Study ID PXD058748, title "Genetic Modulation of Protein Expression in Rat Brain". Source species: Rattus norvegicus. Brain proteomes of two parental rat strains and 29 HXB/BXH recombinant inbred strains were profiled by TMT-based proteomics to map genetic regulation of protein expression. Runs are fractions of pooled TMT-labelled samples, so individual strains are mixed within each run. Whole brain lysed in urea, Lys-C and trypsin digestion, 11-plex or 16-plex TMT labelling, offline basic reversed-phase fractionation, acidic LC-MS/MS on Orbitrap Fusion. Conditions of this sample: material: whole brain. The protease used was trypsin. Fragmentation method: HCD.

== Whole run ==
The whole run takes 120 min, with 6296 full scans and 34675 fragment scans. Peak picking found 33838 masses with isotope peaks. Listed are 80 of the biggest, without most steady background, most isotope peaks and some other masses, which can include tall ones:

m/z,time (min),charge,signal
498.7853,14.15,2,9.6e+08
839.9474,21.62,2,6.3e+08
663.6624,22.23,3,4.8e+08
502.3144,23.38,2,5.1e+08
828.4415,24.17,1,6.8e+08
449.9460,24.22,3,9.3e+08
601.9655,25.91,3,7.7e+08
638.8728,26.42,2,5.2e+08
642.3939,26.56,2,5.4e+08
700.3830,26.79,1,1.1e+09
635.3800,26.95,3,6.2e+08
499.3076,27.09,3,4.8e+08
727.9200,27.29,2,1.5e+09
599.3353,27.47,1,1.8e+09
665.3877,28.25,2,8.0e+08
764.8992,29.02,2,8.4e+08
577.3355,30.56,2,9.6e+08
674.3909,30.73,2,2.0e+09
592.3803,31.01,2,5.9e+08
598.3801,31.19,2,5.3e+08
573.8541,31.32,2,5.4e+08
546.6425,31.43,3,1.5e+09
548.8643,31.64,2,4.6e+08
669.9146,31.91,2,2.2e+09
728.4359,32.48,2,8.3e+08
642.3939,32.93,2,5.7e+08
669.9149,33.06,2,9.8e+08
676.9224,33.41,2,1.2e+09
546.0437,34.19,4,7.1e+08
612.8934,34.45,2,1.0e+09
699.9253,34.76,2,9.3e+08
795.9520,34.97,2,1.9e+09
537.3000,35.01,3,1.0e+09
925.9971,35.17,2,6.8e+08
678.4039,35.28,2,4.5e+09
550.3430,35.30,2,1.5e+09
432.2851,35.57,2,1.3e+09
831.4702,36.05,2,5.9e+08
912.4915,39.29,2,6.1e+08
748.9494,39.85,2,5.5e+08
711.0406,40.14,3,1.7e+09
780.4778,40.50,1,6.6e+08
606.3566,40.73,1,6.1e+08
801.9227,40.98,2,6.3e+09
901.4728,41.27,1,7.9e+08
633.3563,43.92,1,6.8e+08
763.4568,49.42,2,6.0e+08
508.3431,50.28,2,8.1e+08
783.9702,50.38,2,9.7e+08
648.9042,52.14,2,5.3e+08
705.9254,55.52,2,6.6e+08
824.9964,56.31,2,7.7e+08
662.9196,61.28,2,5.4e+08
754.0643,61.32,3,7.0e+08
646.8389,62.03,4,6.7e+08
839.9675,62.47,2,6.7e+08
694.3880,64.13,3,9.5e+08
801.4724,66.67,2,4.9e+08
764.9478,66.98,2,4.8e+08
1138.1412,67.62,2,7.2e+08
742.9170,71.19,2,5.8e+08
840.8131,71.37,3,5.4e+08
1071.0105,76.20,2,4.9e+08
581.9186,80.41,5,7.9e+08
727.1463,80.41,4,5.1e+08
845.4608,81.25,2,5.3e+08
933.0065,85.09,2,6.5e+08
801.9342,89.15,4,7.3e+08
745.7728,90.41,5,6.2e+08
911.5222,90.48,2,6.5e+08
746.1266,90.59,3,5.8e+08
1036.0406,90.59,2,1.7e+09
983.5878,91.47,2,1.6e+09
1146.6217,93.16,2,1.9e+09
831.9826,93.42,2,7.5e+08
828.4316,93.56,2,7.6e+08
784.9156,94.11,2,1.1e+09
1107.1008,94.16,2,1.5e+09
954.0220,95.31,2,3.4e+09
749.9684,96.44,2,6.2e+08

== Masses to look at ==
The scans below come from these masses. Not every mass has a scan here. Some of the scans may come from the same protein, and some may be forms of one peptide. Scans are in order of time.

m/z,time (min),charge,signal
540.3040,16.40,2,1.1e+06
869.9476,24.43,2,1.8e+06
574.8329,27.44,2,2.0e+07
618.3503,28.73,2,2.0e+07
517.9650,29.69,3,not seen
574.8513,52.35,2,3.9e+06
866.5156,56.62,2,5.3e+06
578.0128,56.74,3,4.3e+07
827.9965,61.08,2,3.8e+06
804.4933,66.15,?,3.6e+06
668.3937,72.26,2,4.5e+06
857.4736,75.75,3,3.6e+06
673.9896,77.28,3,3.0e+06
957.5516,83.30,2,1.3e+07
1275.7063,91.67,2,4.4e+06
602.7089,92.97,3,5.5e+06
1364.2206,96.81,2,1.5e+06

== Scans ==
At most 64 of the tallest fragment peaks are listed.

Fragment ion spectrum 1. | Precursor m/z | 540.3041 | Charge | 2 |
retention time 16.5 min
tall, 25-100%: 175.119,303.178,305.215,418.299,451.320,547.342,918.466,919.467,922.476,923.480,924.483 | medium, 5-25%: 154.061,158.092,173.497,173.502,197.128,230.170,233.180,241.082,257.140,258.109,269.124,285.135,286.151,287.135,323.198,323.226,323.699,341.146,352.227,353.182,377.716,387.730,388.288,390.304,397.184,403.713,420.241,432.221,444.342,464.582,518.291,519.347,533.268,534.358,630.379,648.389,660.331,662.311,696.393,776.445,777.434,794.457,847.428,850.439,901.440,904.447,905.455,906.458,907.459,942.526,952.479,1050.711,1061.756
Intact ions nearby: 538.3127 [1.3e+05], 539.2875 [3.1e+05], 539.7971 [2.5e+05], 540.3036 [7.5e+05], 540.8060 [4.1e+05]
Fragment annotation: 175.12 y1+, 303.18 y3+, 432.22 y4+, 662.31 y6+, 418.30 b1+, 519.35 b2+, 648.39 b3+, 777.43 b4+, 158.09 y1-NH3+, 286.15 y3-NH3+, 630.38 b3-H2O+, 390.30 a1+, 258.11 internal EGA, 305.22 whole tag
First choice: (+304.21)-ITEEGAR (highly likely)
Source protein: RCG23444 (rCG_23444, A6KH38)

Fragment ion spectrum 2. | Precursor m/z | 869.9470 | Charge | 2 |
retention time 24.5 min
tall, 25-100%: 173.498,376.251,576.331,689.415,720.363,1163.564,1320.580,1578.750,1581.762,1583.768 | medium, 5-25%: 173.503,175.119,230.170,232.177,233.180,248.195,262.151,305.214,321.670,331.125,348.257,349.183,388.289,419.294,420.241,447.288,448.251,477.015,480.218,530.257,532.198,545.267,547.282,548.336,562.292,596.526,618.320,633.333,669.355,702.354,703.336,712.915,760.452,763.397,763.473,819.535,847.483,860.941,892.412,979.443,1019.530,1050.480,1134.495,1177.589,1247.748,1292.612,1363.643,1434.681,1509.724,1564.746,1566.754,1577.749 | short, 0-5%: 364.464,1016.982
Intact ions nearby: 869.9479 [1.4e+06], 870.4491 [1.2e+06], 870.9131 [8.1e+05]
Fragment annotation: 175.12 y1+, 262.15 y2+, 349.18 y3+, 448.25 y4+, 562.29 y5+, 633.33 y6+, 720.36 y7+, 892.41 y9+, 979.44 y10+, 1050.48 y11+, 1163.56 y12+, 1292.61 y13+, 1363.64 y14+, 376.25 b1+, 447.29 b2+, 576.33 b3+, 689.42 b4+, 760.45 b5+, 847.48 b6+, 1019.53 b8+, 545.27 y5-NH3+, 702.35 y7-H2O+, 703.34 y7-NH3+, 348.26 a1+, 419.29 a2+, 548.34 a3+, 860.94 parent-H2O++, 331.13 internal ASGD, 305.21 whole tag
First choice: (+304.21)-AAEIASGDSANVSSR (almost certain)
Source protein: Phosphatidylinositol 4,5-bisphosphate 3-kinase catalytic subunit beta isoform (Pik3cb, Q9Z1L0)

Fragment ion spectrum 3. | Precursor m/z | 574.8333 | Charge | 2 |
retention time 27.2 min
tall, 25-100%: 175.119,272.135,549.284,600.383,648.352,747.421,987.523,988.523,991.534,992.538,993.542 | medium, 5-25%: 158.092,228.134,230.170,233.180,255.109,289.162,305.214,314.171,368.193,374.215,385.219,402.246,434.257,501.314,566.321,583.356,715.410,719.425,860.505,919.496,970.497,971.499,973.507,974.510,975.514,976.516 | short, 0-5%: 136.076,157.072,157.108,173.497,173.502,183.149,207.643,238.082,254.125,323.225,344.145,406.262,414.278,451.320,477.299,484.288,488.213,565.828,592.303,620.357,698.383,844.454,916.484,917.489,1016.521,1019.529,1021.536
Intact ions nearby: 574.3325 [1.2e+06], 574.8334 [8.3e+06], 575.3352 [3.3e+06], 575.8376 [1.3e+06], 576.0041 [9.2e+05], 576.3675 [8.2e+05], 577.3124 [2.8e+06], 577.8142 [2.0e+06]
Fragment annotation: 175.12 y1+, 289.16 y2+, 402.25 y3+, 501.31 y4+, 600.38 y5+, 715.41 y6+, 434.26 b1+, 549.28 b2+, 648.35 b3+, 747.42 b4+, 860.51 b5+, 157.11 y1-H2O+, 158.09 y1-NH3+, 272.14 y2-NH3+, 385.22 y3-NH3+, 484.29 y4-NH3+, 583.36 y5-NH3+, 698.38 y6-NH3+, 406.26 a1+, 620.36 a3+, 719.43 a4+, 565.83 parent-H2O++, 566.32 parent-NH3++, 228.13 internal LN, 314.17 internal DVV, 305.21 whole tag
First choice: (+304.21)-EDVVLNR (almost certain)
Source protein: Protein-tyrosine kinase 2-beta (Ptk2b, P70600)

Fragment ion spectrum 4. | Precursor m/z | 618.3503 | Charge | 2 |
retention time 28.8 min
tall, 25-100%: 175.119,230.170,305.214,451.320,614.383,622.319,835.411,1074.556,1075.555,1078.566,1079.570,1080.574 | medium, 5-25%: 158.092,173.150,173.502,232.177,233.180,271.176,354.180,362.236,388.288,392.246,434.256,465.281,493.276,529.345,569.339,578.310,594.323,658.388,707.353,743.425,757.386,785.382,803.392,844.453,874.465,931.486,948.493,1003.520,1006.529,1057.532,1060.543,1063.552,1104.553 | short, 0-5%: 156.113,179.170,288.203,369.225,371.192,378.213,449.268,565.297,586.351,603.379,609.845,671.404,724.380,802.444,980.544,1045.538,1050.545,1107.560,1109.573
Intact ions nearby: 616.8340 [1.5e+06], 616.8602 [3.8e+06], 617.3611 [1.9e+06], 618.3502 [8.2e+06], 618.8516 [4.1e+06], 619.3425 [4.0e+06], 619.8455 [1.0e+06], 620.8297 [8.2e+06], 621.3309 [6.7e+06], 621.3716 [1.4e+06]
Fragment annotation: 175.12 y1+, 288.20 y2+, 529.35 y4+, 658.39 y5+, 844.45 y7+, 392.25 b1+, 449.27 b2+, 578.31 b3+, 707.35 b4+, 835.41 b5+, 948.49 b6+, 158.09 y1-NH3+, 271.18 y2-NH3+, 305.21 whole tag
First choice: (+304.21)-SGEEQLLR (almost certain)
Source protein: Hyccin PI4KA lipid kinase complex subunit 1 (Hycc1, A0ABK0M1U5)

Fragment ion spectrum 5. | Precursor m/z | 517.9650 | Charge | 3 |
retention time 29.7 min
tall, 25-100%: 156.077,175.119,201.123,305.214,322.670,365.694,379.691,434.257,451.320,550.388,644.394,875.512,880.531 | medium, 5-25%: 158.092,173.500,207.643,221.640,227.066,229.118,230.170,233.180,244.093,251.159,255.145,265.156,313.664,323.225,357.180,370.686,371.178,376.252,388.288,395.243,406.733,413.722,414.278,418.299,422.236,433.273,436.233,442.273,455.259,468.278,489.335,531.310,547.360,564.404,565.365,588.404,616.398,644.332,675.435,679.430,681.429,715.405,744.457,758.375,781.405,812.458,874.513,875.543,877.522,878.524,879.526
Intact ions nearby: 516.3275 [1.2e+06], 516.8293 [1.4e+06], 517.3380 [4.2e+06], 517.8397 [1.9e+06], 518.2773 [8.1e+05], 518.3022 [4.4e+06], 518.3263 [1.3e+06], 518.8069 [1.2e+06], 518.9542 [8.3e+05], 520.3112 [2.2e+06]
Fragment annotation: 451.32 y1+, 550.39 y2+, 681.43 y3+, 442.27 b1+, 221.64 b1++, 265.16 b2++, 644.33 b3+, 322.67 b3++, 758.38 b4+, 379.69 b4++, 436.23 b5++, 313.66 b3-H2O++, 370.69 b4-H2O++, 371.18 b4-NH3++, 414.28 a1+, 305.21 whole tag
First choice: (+304.21)-HSDNIMVK(+304.21) (almost certain)
Source protein: Phosphatidylinositol 4,5-bisphosphate 3-kinase catalytic subunit beta isoform (Pik3cb, Q9Z1L0)

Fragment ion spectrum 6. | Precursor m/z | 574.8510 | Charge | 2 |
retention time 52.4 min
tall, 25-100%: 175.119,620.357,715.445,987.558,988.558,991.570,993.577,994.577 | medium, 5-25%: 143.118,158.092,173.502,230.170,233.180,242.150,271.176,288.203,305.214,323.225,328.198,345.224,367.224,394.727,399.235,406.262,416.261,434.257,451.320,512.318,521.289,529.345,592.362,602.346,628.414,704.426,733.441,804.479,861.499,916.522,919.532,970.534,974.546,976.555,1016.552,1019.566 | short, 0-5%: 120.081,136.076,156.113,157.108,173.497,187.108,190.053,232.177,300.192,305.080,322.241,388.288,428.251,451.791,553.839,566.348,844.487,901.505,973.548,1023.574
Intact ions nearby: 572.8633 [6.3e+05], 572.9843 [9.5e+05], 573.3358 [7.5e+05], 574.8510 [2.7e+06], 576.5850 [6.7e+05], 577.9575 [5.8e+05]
Fragment annotation: 175.12 y1+, 288.20 y2+, 345.22 y3+, 416.26 y4+, 529.35 y5+, 628.41 y6+, 715.45 y7+, 434.26 b1+, 521.29 b2+, 620.36 b3+, 733.44 b4+, 804.48 b5+, 861.50 b6+, 157.11 y1-H2O+, 158.09 y1-NH3+, 271.18 y2-NH3+, 328.20 y3-NH3+, 399.24 y4-NH3+, 512.32 y5-NH3+, 602.35 b3-H2O+, 406.26 a1+, 592.36 a3+, 242.15 internal LAG, 300.19 internal SVL, 305.21 whole tag
First choice: (+304.21)-ESVLAGLR (almost certain)
Source protein: eEF1A lysine and N-terminal methyltransferase (Mettl13, A0A8I5ZV13)

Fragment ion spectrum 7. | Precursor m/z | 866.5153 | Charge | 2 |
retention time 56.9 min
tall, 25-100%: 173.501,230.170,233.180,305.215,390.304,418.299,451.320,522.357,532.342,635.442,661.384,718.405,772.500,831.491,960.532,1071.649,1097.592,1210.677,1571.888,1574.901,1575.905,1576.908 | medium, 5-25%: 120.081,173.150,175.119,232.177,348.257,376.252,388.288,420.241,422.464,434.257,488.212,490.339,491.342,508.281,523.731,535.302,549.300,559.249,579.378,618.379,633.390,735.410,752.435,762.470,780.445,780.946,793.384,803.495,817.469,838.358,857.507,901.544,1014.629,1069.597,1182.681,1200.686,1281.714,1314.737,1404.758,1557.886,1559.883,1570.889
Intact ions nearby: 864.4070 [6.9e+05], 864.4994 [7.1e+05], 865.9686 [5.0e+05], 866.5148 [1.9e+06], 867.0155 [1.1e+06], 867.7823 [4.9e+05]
Fragment annotation: 451.32 y1+, 522.36 y2+, 635.44 y3+, 772.50 y4+, 901.54 y5+, 1014.63 y6+, 1071.65 y7+, 1200.69 y8+, 1314.74 y9+, 418.30 b1+, 532.34 b2+, 661.38 b3+, 718.41 b4+, 831.49 b5+, 960.53 b6+, 1097.59 b7+, 549.30 b7++, 1210.68 b8+, 1281.71 b9+, 1182.68 y8-H2O+, 390.30 a1+, 633.39 a3+, 803.50 a5+, 1069.60 a7+, 857.51 parent-H2O++, 305.22 whole tag
First choice: (+304.21)-INEGLEHLAK(+304.21) (almost certain)
Source protein: Gamma-soluble NSF attachment protein (Napg, A6IXL2)

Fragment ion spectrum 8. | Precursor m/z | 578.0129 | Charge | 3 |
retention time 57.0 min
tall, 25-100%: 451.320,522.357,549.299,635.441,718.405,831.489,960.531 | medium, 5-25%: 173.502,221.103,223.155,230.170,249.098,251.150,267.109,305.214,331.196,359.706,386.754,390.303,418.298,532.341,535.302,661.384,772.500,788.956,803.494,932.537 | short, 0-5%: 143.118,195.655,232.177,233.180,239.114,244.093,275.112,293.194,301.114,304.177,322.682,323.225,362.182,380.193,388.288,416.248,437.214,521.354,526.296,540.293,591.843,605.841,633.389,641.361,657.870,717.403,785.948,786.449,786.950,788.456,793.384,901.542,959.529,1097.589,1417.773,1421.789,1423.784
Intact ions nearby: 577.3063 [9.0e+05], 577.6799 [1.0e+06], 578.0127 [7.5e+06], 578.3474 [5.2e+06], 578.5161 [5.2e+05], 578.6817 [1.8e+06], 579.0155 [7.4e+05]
The same neutral mass as scan 7, at another charge and at about the same time. The peaks in common include scan 7's b6+, b7+, b7++, y1+, y2+, y3+, y4+ and y5+.
Fragment annotation: 451.32 y1+, 522.36 y2+, 635.44 y3+, 772.50 y4+, 386.75 y4++, 901.54 y5+, 657.87 y9++, 418.30 b1+, 532.34 b2+, 661.38 b3+, 718.41 b4+, 831.49 b5+, 960.53 b6+, 1097.59 b7+, 549.30 b7++, 605.84 b8++, 641.36 b9++, 591.84 y8-H2O++, 540.29 b7-H2O++, 390.30 a1+, 633.39 a3+, 803.49 a5+, 932.54 a6+, 223.16 internal HL-CO, 239.11 internal EH-CO, 244.09 internal NE, 249.10 internal EH-H2O, 251.15 internal HL, 267.11 internal EH, 301.11 internal NEG, 362.18 internal LEH-H2O, 380.19 internal LEH, 437.21 internal GLEH, 305.21 whole tag
First choice: (+304.21)-INEGLEHLAK(+304.21) (almost certain)
Source protein: Gamma-soluble NSF attachment protein (Napg, A6IXL2)

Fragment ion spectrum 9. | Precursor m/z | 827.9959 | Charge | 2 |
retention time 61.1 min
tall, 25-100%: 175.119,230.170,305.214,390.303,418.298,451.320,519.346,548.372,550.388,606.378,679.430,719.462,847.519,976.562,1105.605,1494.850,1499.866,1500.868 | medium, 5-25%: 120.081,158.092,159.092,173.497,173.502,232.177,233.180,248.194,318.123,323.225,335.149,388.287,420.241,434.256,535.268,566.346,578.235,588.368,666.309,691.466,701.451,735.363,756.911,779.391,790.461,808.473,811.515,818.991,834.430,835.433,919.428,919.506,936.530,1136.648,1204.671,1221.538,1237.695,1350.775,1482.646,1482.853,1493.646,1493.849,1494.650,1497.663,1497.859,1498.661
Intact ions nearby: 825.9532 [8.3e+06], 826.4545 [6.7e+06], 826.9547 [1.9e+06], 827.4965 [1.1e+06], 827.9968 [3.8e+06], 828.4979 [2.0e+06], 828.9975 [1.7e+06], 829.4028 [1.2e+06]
Fragment annotation: 451.32 y1+, 550.39 y2+, 679.43 y3+, 808.47 y4+, 936.53 y5+, 1136.65 y7+, 1237.70 y8+, 418.30 b1+, 519.35 b2+, 606.38 b3+, 719.46 b4+, 847.52 b5+, 976.56 b6+, 1105.61 b7+, 1204.67 b8+, 790.46 y4-H2O+, 919.51 y5-NH3+, 588.37 b3-H2O+, 701.45 b4-H2O+, 390.30 a1+, 691.47 a4+, 818.99 parent-H2O++, 305.21 whole tag
First choice: (+304.21)-ITSLQEEVK(+304.21) (almost certain)
Source protein: Rho-associated protein kinase 1 (Rock1, Q63644)
Likely co-fragmented peptide: (+304.21)-EWDVLENEC(+57.02)R/2 at m/z 827.40, with 175.12 y1+, 335.15 y2+, 578.24 y4+, 735.36 b3+, 834.43 b4+, 919.43 y7+

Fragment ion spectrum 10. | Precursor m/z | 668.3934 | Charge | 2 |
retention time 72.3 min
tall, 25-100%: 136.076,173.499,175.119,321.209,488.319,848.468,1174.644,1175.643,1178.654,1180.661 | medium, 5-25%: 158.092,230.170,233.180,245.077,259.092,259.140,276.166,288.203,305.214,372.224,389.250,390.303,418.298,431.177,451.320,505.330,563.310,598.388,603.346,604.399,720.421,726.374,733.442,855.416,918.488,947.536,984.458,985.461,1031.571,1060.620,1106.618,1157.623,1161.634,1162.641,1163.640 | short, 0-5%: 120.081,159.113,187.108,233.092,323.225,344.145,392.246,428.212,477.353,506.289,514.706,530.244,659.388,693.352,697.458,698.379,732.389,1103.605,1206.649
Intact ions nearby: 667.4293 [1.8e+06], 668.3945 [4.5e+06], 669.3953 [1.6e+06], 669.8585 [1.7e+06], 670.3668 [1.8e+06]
Fragment annotation: 175.12 y1+, 276.17 y2+, 389.25 y3+, 488.32 y4+, 603.35 y5+, 732.39 y6+, 918.49 y8+, 418.30 b1+, 505.33 b2+, 604.40 b3+, 733.44 b4+, 848.47 b5+, 947.54 b6+, 1060.62 b7+, 158.09 y1-NH3+, 259.14 y2-NH3+, 372.22 y3-NH3+, 390.30 a1+, 659.39 parent-H2O++, 344.15 internal VED, 431.18 internal SVED, 305.21 whole tag
First choice: (+304.21)-LSVEDVLTR (almost certain)
Source protein: TBC1 domain family member 17 (Tbc1d17, A6JAS9)
Likely co-fragmented peptide: (+304.21)-SNGYEEAYSVFK(+304.21)/3 at m/z 668.02, with 451.32 y1+, 506.29 b2+, 563.31 b3+, 598.39 y2+, 697.46 y3+, 726.37 b4+, 855.42 b5+, 984.46 b6+

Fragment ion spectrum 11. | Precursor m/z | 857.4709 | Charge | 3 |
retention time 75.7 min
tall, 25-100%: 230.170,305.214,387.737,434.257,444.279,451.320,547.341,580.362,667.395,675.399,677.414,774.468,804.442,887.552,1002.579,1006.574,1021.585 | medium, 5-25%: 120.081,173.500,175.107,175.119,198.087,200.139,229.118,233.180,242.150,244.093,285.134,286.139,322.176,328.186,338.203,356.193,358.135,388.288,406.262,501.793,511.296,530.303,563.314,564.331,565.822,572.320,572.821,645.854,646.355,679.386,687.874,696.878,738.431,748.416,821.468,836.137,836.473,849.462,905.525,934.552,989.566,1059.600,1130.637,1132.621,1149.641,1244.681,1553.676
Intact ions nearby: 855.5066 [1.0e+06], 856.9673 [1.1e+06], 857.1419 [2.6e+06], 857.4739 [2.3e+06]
Fragment annotation: 451.32 y1+, 580.36 y2+, 667.40 y3+, 738.43 y4+, 434.26 b1+, 547.34 b2+, 675.40 b3+, 774.47 b4+, 887.55 b5+, 1002.58 b6+, 1059.60 b7+, 1130.64 b8+, 1244.68 b9+, 821.47 y5-CH4SO+, 934.55 y6-CH4SO+, 1021.59 y7-CH4SO+, 1149.64 y8-CH4SO+, 406.26 a1+, 836.14 parent-CH4SO+++, 244.09 internal DGA, 286.14 internal LDG, 328.19 internal VLD, 356.19 internal NIQ, 358.14 internal DGAN, 305.21 whole tag, 836.47 parent-CH4SO+++ isotope
First choice: (+304.21)-ELQVLDGANIQSIM(+15.99)ASEK(+304.21) (almost certain)
Source protein: Exocyst complex component 1 (Exoc1, A0A8I5ZLJ5)

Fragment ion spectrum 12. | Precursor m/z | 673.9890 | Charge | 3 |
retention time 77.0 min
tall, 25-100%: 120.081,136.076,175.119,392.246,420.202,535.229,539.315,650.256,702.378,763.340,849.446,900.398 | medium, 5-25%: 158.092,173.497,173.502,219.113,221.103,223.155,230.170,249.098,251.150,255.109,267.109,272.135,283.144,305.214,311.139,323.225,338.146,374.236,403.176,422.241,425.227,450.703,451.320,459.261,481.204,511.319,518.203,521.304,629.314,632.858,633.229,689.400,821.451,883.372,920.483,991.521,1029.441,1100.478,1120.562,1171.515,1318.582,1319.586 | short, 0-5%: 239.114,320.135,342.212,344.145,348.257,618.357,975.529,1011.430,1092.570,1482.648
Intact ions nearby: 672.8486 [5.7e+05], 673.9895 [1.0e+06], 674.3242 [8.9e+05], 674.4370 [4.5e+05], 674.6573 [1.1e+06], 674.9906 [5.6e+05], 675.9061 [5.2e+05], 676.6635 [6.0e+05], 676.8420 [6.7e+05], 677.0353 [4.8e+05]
Fragment annotation: 175.12 y1+, 420.20 y3+, 535.23 y4+, 650.26 y5+, 763.34 y6+, 900.40 y7+, 450.70 y7++, 1029.44 y8+, 1100.48 y9+, 1171.52 y10+, 1318.58 y11+, 392.25 b1+, 539.32 b2+, 702.38 b3+, 849.45 b4+, 920.48 b5+, 991.52 b6+, 1120.56 b7+, 629.31 b8++, 158.09 y1-NH3+, 272.14 y2-NH3+, 403.18 y3-NH3+, 518.20 y4-NH3+, 633.23 y5-NH3+, 883.37 y7-NH3+, 1011.43 y8-H2O+, 521.30 b2-H2O+, 511.32 a2+, 821.45 a4+, 1092.57 a7+, 219.11 internal FA, 223.16 internal HL-CO, 239.11 internal EH-CO, 249.10 internal EH-H2O, 251.15 internal HL, 267.11 internal EH, 283.14 internal FY-CO, 311.14 internal FY, 320.14 internal AEH-H2O, 338.15 internal AEH, 344.15 internal LDD, 481.20 internal HLDD, 120.08 imm(F), 136.08 imm(Y), 305.21 whole tag, 1319.59 y11+ isotope
First choice: (+304.21)-SFYFAAEHLDDMNR (almost certain)
Source protein: Connector enhancer of kinase suppressor of ras 2 (Cnksr2, Q9Z1T4)

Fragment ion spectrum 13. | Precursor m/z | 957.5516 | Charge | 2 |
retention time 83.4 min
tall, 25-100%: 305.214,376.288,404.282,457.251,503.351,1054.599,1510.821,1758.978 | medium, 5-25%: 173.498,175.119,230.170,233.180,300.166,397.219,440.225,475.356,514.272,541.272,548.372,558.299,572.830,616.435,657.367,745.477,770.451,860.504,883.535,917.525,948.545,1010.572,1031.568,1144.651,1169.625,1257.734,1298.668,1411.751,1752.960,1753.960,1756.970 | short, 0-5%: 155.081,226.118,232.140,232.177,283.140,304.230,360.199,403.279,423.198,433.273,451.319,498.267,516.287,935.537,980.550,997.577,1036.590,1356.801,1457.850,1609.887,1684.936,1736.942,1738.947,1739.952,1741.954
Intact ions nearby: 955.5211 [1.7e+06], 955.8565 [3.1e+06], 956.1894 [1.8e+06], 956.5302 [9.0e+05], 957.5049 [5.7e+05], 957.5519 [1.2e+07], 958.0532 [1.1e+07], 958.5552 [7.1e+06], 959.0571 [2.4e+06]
Fragment annotation: 175.12 y1+, 232.14 y2+, 360.20 y4+, 457.25 y5+, 558.30 y6+, 657.37 y7+, 770.45 y8+, 883.54 y9+, 997.58 y10+, 1054.60 y11+, 1169.63 y12+, 1298.67 y13+, 1411.75 y14+, 1510.82 y15+, 404.28 b1+, 503.35 b2+, 616.44 b3+, 745.48 b4+, 860.50 b5+, 917.53 b6+, 1031.57 b7+, 1144.65 b8+, 1257.73 b9+, 1356.80 b10+, 1457.85 b11+, 440.23 y5-NH3+, 541.27 y6-NH3+, 980.55 y10-NH3+, 1036.59 y11-H2O+, 376.29 a1+, 475.36 a2+, 948.55 parent-H2O++, 155.08 internal PG, 226.12 internal PGA, 283.14 internal PGAG, 305.21 whole tag
First choice: (+304.21)-VVLEDGNLLVTPGAGR (almost certain)
Source protein: Dihydropyrimidinase-related protein 4 (Dpysl4, Q62951)

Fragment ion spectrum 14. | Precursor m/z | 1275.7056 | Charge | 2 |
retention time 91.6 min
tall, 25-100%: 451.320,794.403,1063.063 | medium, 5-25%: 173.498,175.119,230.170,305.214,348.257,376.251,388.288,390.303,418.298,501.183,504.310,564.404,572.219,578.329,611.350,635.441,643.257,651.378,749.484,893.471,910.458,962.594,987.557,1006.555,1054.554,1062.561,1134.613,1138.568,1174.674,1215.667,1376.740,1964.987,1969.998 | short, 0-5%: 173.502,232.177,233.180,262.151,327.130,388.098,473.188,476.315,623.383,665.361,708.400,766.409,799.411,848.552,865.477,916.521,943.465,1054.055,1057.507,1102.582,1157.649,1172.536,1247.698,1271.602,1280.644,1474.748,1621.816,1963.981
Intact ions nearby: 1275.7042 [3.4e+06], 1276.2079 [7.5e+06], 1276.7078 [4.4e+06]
Fragment annotation: 451.32 y1+, 564.40 y2+, 635.44 y3+, 749.48 y4+, 848.55 y5+, 962.59 y6+, 1174.67 y8+, 418.30 b1+, 578.33 b2+, 665.36 b3+, 794.40 b4+, 893.47 b5+, 1006.56 b6+, 1134.61 b7+, 1247.70 b8+, 1376.74 b9+, 1157.65 y8-NH3+, 1970.00 b15-NH3+, 390.30 a1+, 766.41 a4+, 865.48 a5+, 327.13 internal PDN, 305.21 whole tag
First choice: (+304.21)-IC(+57.02)SEVLQLEPDNVNALK(+304.21) (almost certain)
Source protein: DnaJ homolog subfamily C member 3 (Dnajc3, Q9R0T3)

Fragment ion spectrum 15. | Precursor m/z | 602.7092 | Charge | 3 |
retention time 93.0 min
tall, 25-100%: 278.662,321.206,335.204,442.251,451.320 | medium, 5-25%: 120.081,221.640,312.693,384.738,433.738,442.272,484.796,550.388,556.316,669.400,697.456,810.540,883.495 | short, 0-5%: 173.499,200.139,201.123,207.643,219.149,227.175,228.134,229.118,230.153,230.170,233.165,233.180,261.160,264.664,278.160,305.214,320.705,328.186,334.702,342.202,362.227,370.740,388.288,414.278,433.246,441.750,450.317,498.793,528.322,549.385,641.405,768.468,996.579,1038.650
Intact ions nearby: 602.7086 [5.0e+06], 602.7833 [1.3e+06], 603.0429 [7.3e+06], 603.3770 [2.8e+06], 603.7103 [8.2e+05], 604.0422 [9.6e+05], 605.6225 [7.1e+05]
Fragment annotation: 451.32 y1+, 550.39 y2+, 697.46 y3+, 810.54 y4+, 1038.65 y6+, 442.27 b1+, 221.64 b1++, 556.32 b2+, 278.66 b2++, 669.40 b3+, 335.20 b3++, 768.47 b4+, 384.74 b4++, 883.50 b5+, 442.25 b5++, 996.58 b6+, 498.79 b6++, 433.25 b5-H2O++, 433.74 b5-NH3++, 414.28 a1+, 528.32 a2+, 641.41 a3+, 200.14 internal NI-CO, 201.12 internal DI-CO, 227.18 internal IL, 228.13 internal NI, 229.12 internal DI, 233.17 internal LF-CO, 261.16 internal LF, 328.19 internal IVD, 342.20 internal DIL, 120.08 imm(F), 305.21 whole tag
First choice: (+304.21)-HNIVDILFVK(+304.21) (almost certain)
Source protein: Metal transporter (Cnnm1, A0A8I6G7K3)

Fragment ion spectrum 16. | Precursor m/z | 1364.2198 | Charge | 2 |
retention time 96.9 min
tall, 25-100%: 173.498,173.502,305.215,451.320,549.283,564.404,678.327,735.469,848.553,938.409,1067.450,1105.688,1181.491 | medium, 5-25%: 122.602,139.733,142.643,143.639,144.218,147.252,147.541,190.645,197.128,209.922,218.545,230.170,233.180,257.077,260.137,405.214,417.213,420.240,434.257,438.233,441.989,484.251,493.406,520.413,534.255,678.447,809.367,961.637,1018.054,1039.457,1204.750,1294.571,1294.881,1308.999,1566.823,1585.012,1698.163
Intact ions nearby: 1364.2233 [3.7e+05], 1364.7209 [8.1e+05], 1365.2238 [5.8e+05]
Fragment annotation: 451.32 y1+, 564.40 y2+, 678.45 y3+, 735.47 y4+, 848.55 y5+, 961.64 y6+, 1105.69 y8+, 1204.75 y9+, 434.26 b1+, 549.28 b2+, 678.33 b3+, 809.37 b4+, 938.41 b5+, 1067.45 b6+, 1181.49 b7+, 1294.57 b8+, 1039.46 a6+, 305.22 whole tag
First choice: (+304.21)-EDEMEENLTQVGSILGNLK(+304.21) (almost certain)
Source protein: Synaptosomal-associated protein 23 (Snap23, O70377)

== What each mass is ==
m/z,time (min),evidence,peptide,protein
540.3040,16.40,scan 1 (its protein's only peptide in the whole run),(+304.21)-ITEEGAR,RCG23444 (A6KH38) (rests on one peptide)
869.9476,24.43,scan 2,(+304.21)-AAEIASGDSANVSSR,Pik3cb
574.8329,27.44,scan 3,(+304.21)-EDVVLNR,Ptk2b
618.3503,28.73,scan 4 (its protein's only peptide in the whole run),(+304.21)-SGEEQLLR,Hycc1 (rests on one peptide)
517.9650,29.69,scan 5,(+304.21)-HSDNIMVK(+304.21),Pik3cb
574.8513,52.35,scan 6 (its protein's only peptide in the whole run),(+304.21)-ESVLAGLR,Mettl13 (rests on one peptide)
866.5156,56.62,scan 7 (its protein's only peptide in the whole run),(+304.21)-INEGLEHLAK(+304.21),Napg (rests on one peptide)
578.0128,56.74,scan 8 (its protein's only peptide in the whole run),(+304.21)-INEGLEHLAK(+304.21),Napg (rests on one peptide)
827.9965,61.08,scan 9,(+304.21)-ITSLQEEVK(+304.21),Rock1
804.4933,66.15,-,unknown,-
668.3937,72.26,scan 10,(+304.21)-LSVEDVLTR,Tbc1d17
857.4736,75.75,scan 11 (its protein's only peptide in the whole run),(+304.21)-ELQVLDGANIQSIM(+15.99)ASEK(+304.21),Exoc1 (rests on one peptide)
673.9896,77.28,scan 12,(+304.21)-SFYFAAEHLDDMNR,Cnksr2
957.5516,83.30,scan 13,(+304.21)-VVLEDGNLLVTPGAGR,Dpysl4
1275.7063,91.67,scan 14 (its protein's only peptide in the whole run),(+304.21)-IC(+57.02)SEVLQLEPDNVNALK(+304.21),Dnajc3 (rests on one peptide)
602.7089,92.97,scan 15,(+304.21)-HNIVDILFVK(+304.21),Cnnm1
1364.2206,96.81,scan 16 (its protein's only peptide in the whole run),(+304.21)-EDEMEENLTQVGSILGNLK(+304.21),Snap23 (rests on one peptide)

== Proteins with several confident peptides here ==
- Scans 2 and 5: 2 peptides of Phosphatidylinositol 4,5-bisphosphate 3-kinase catalytic subunit beta isoform (Pik3cb, Q9Z1L0). These scans cover residues 515-529 and 921-928 of its 1070 residues.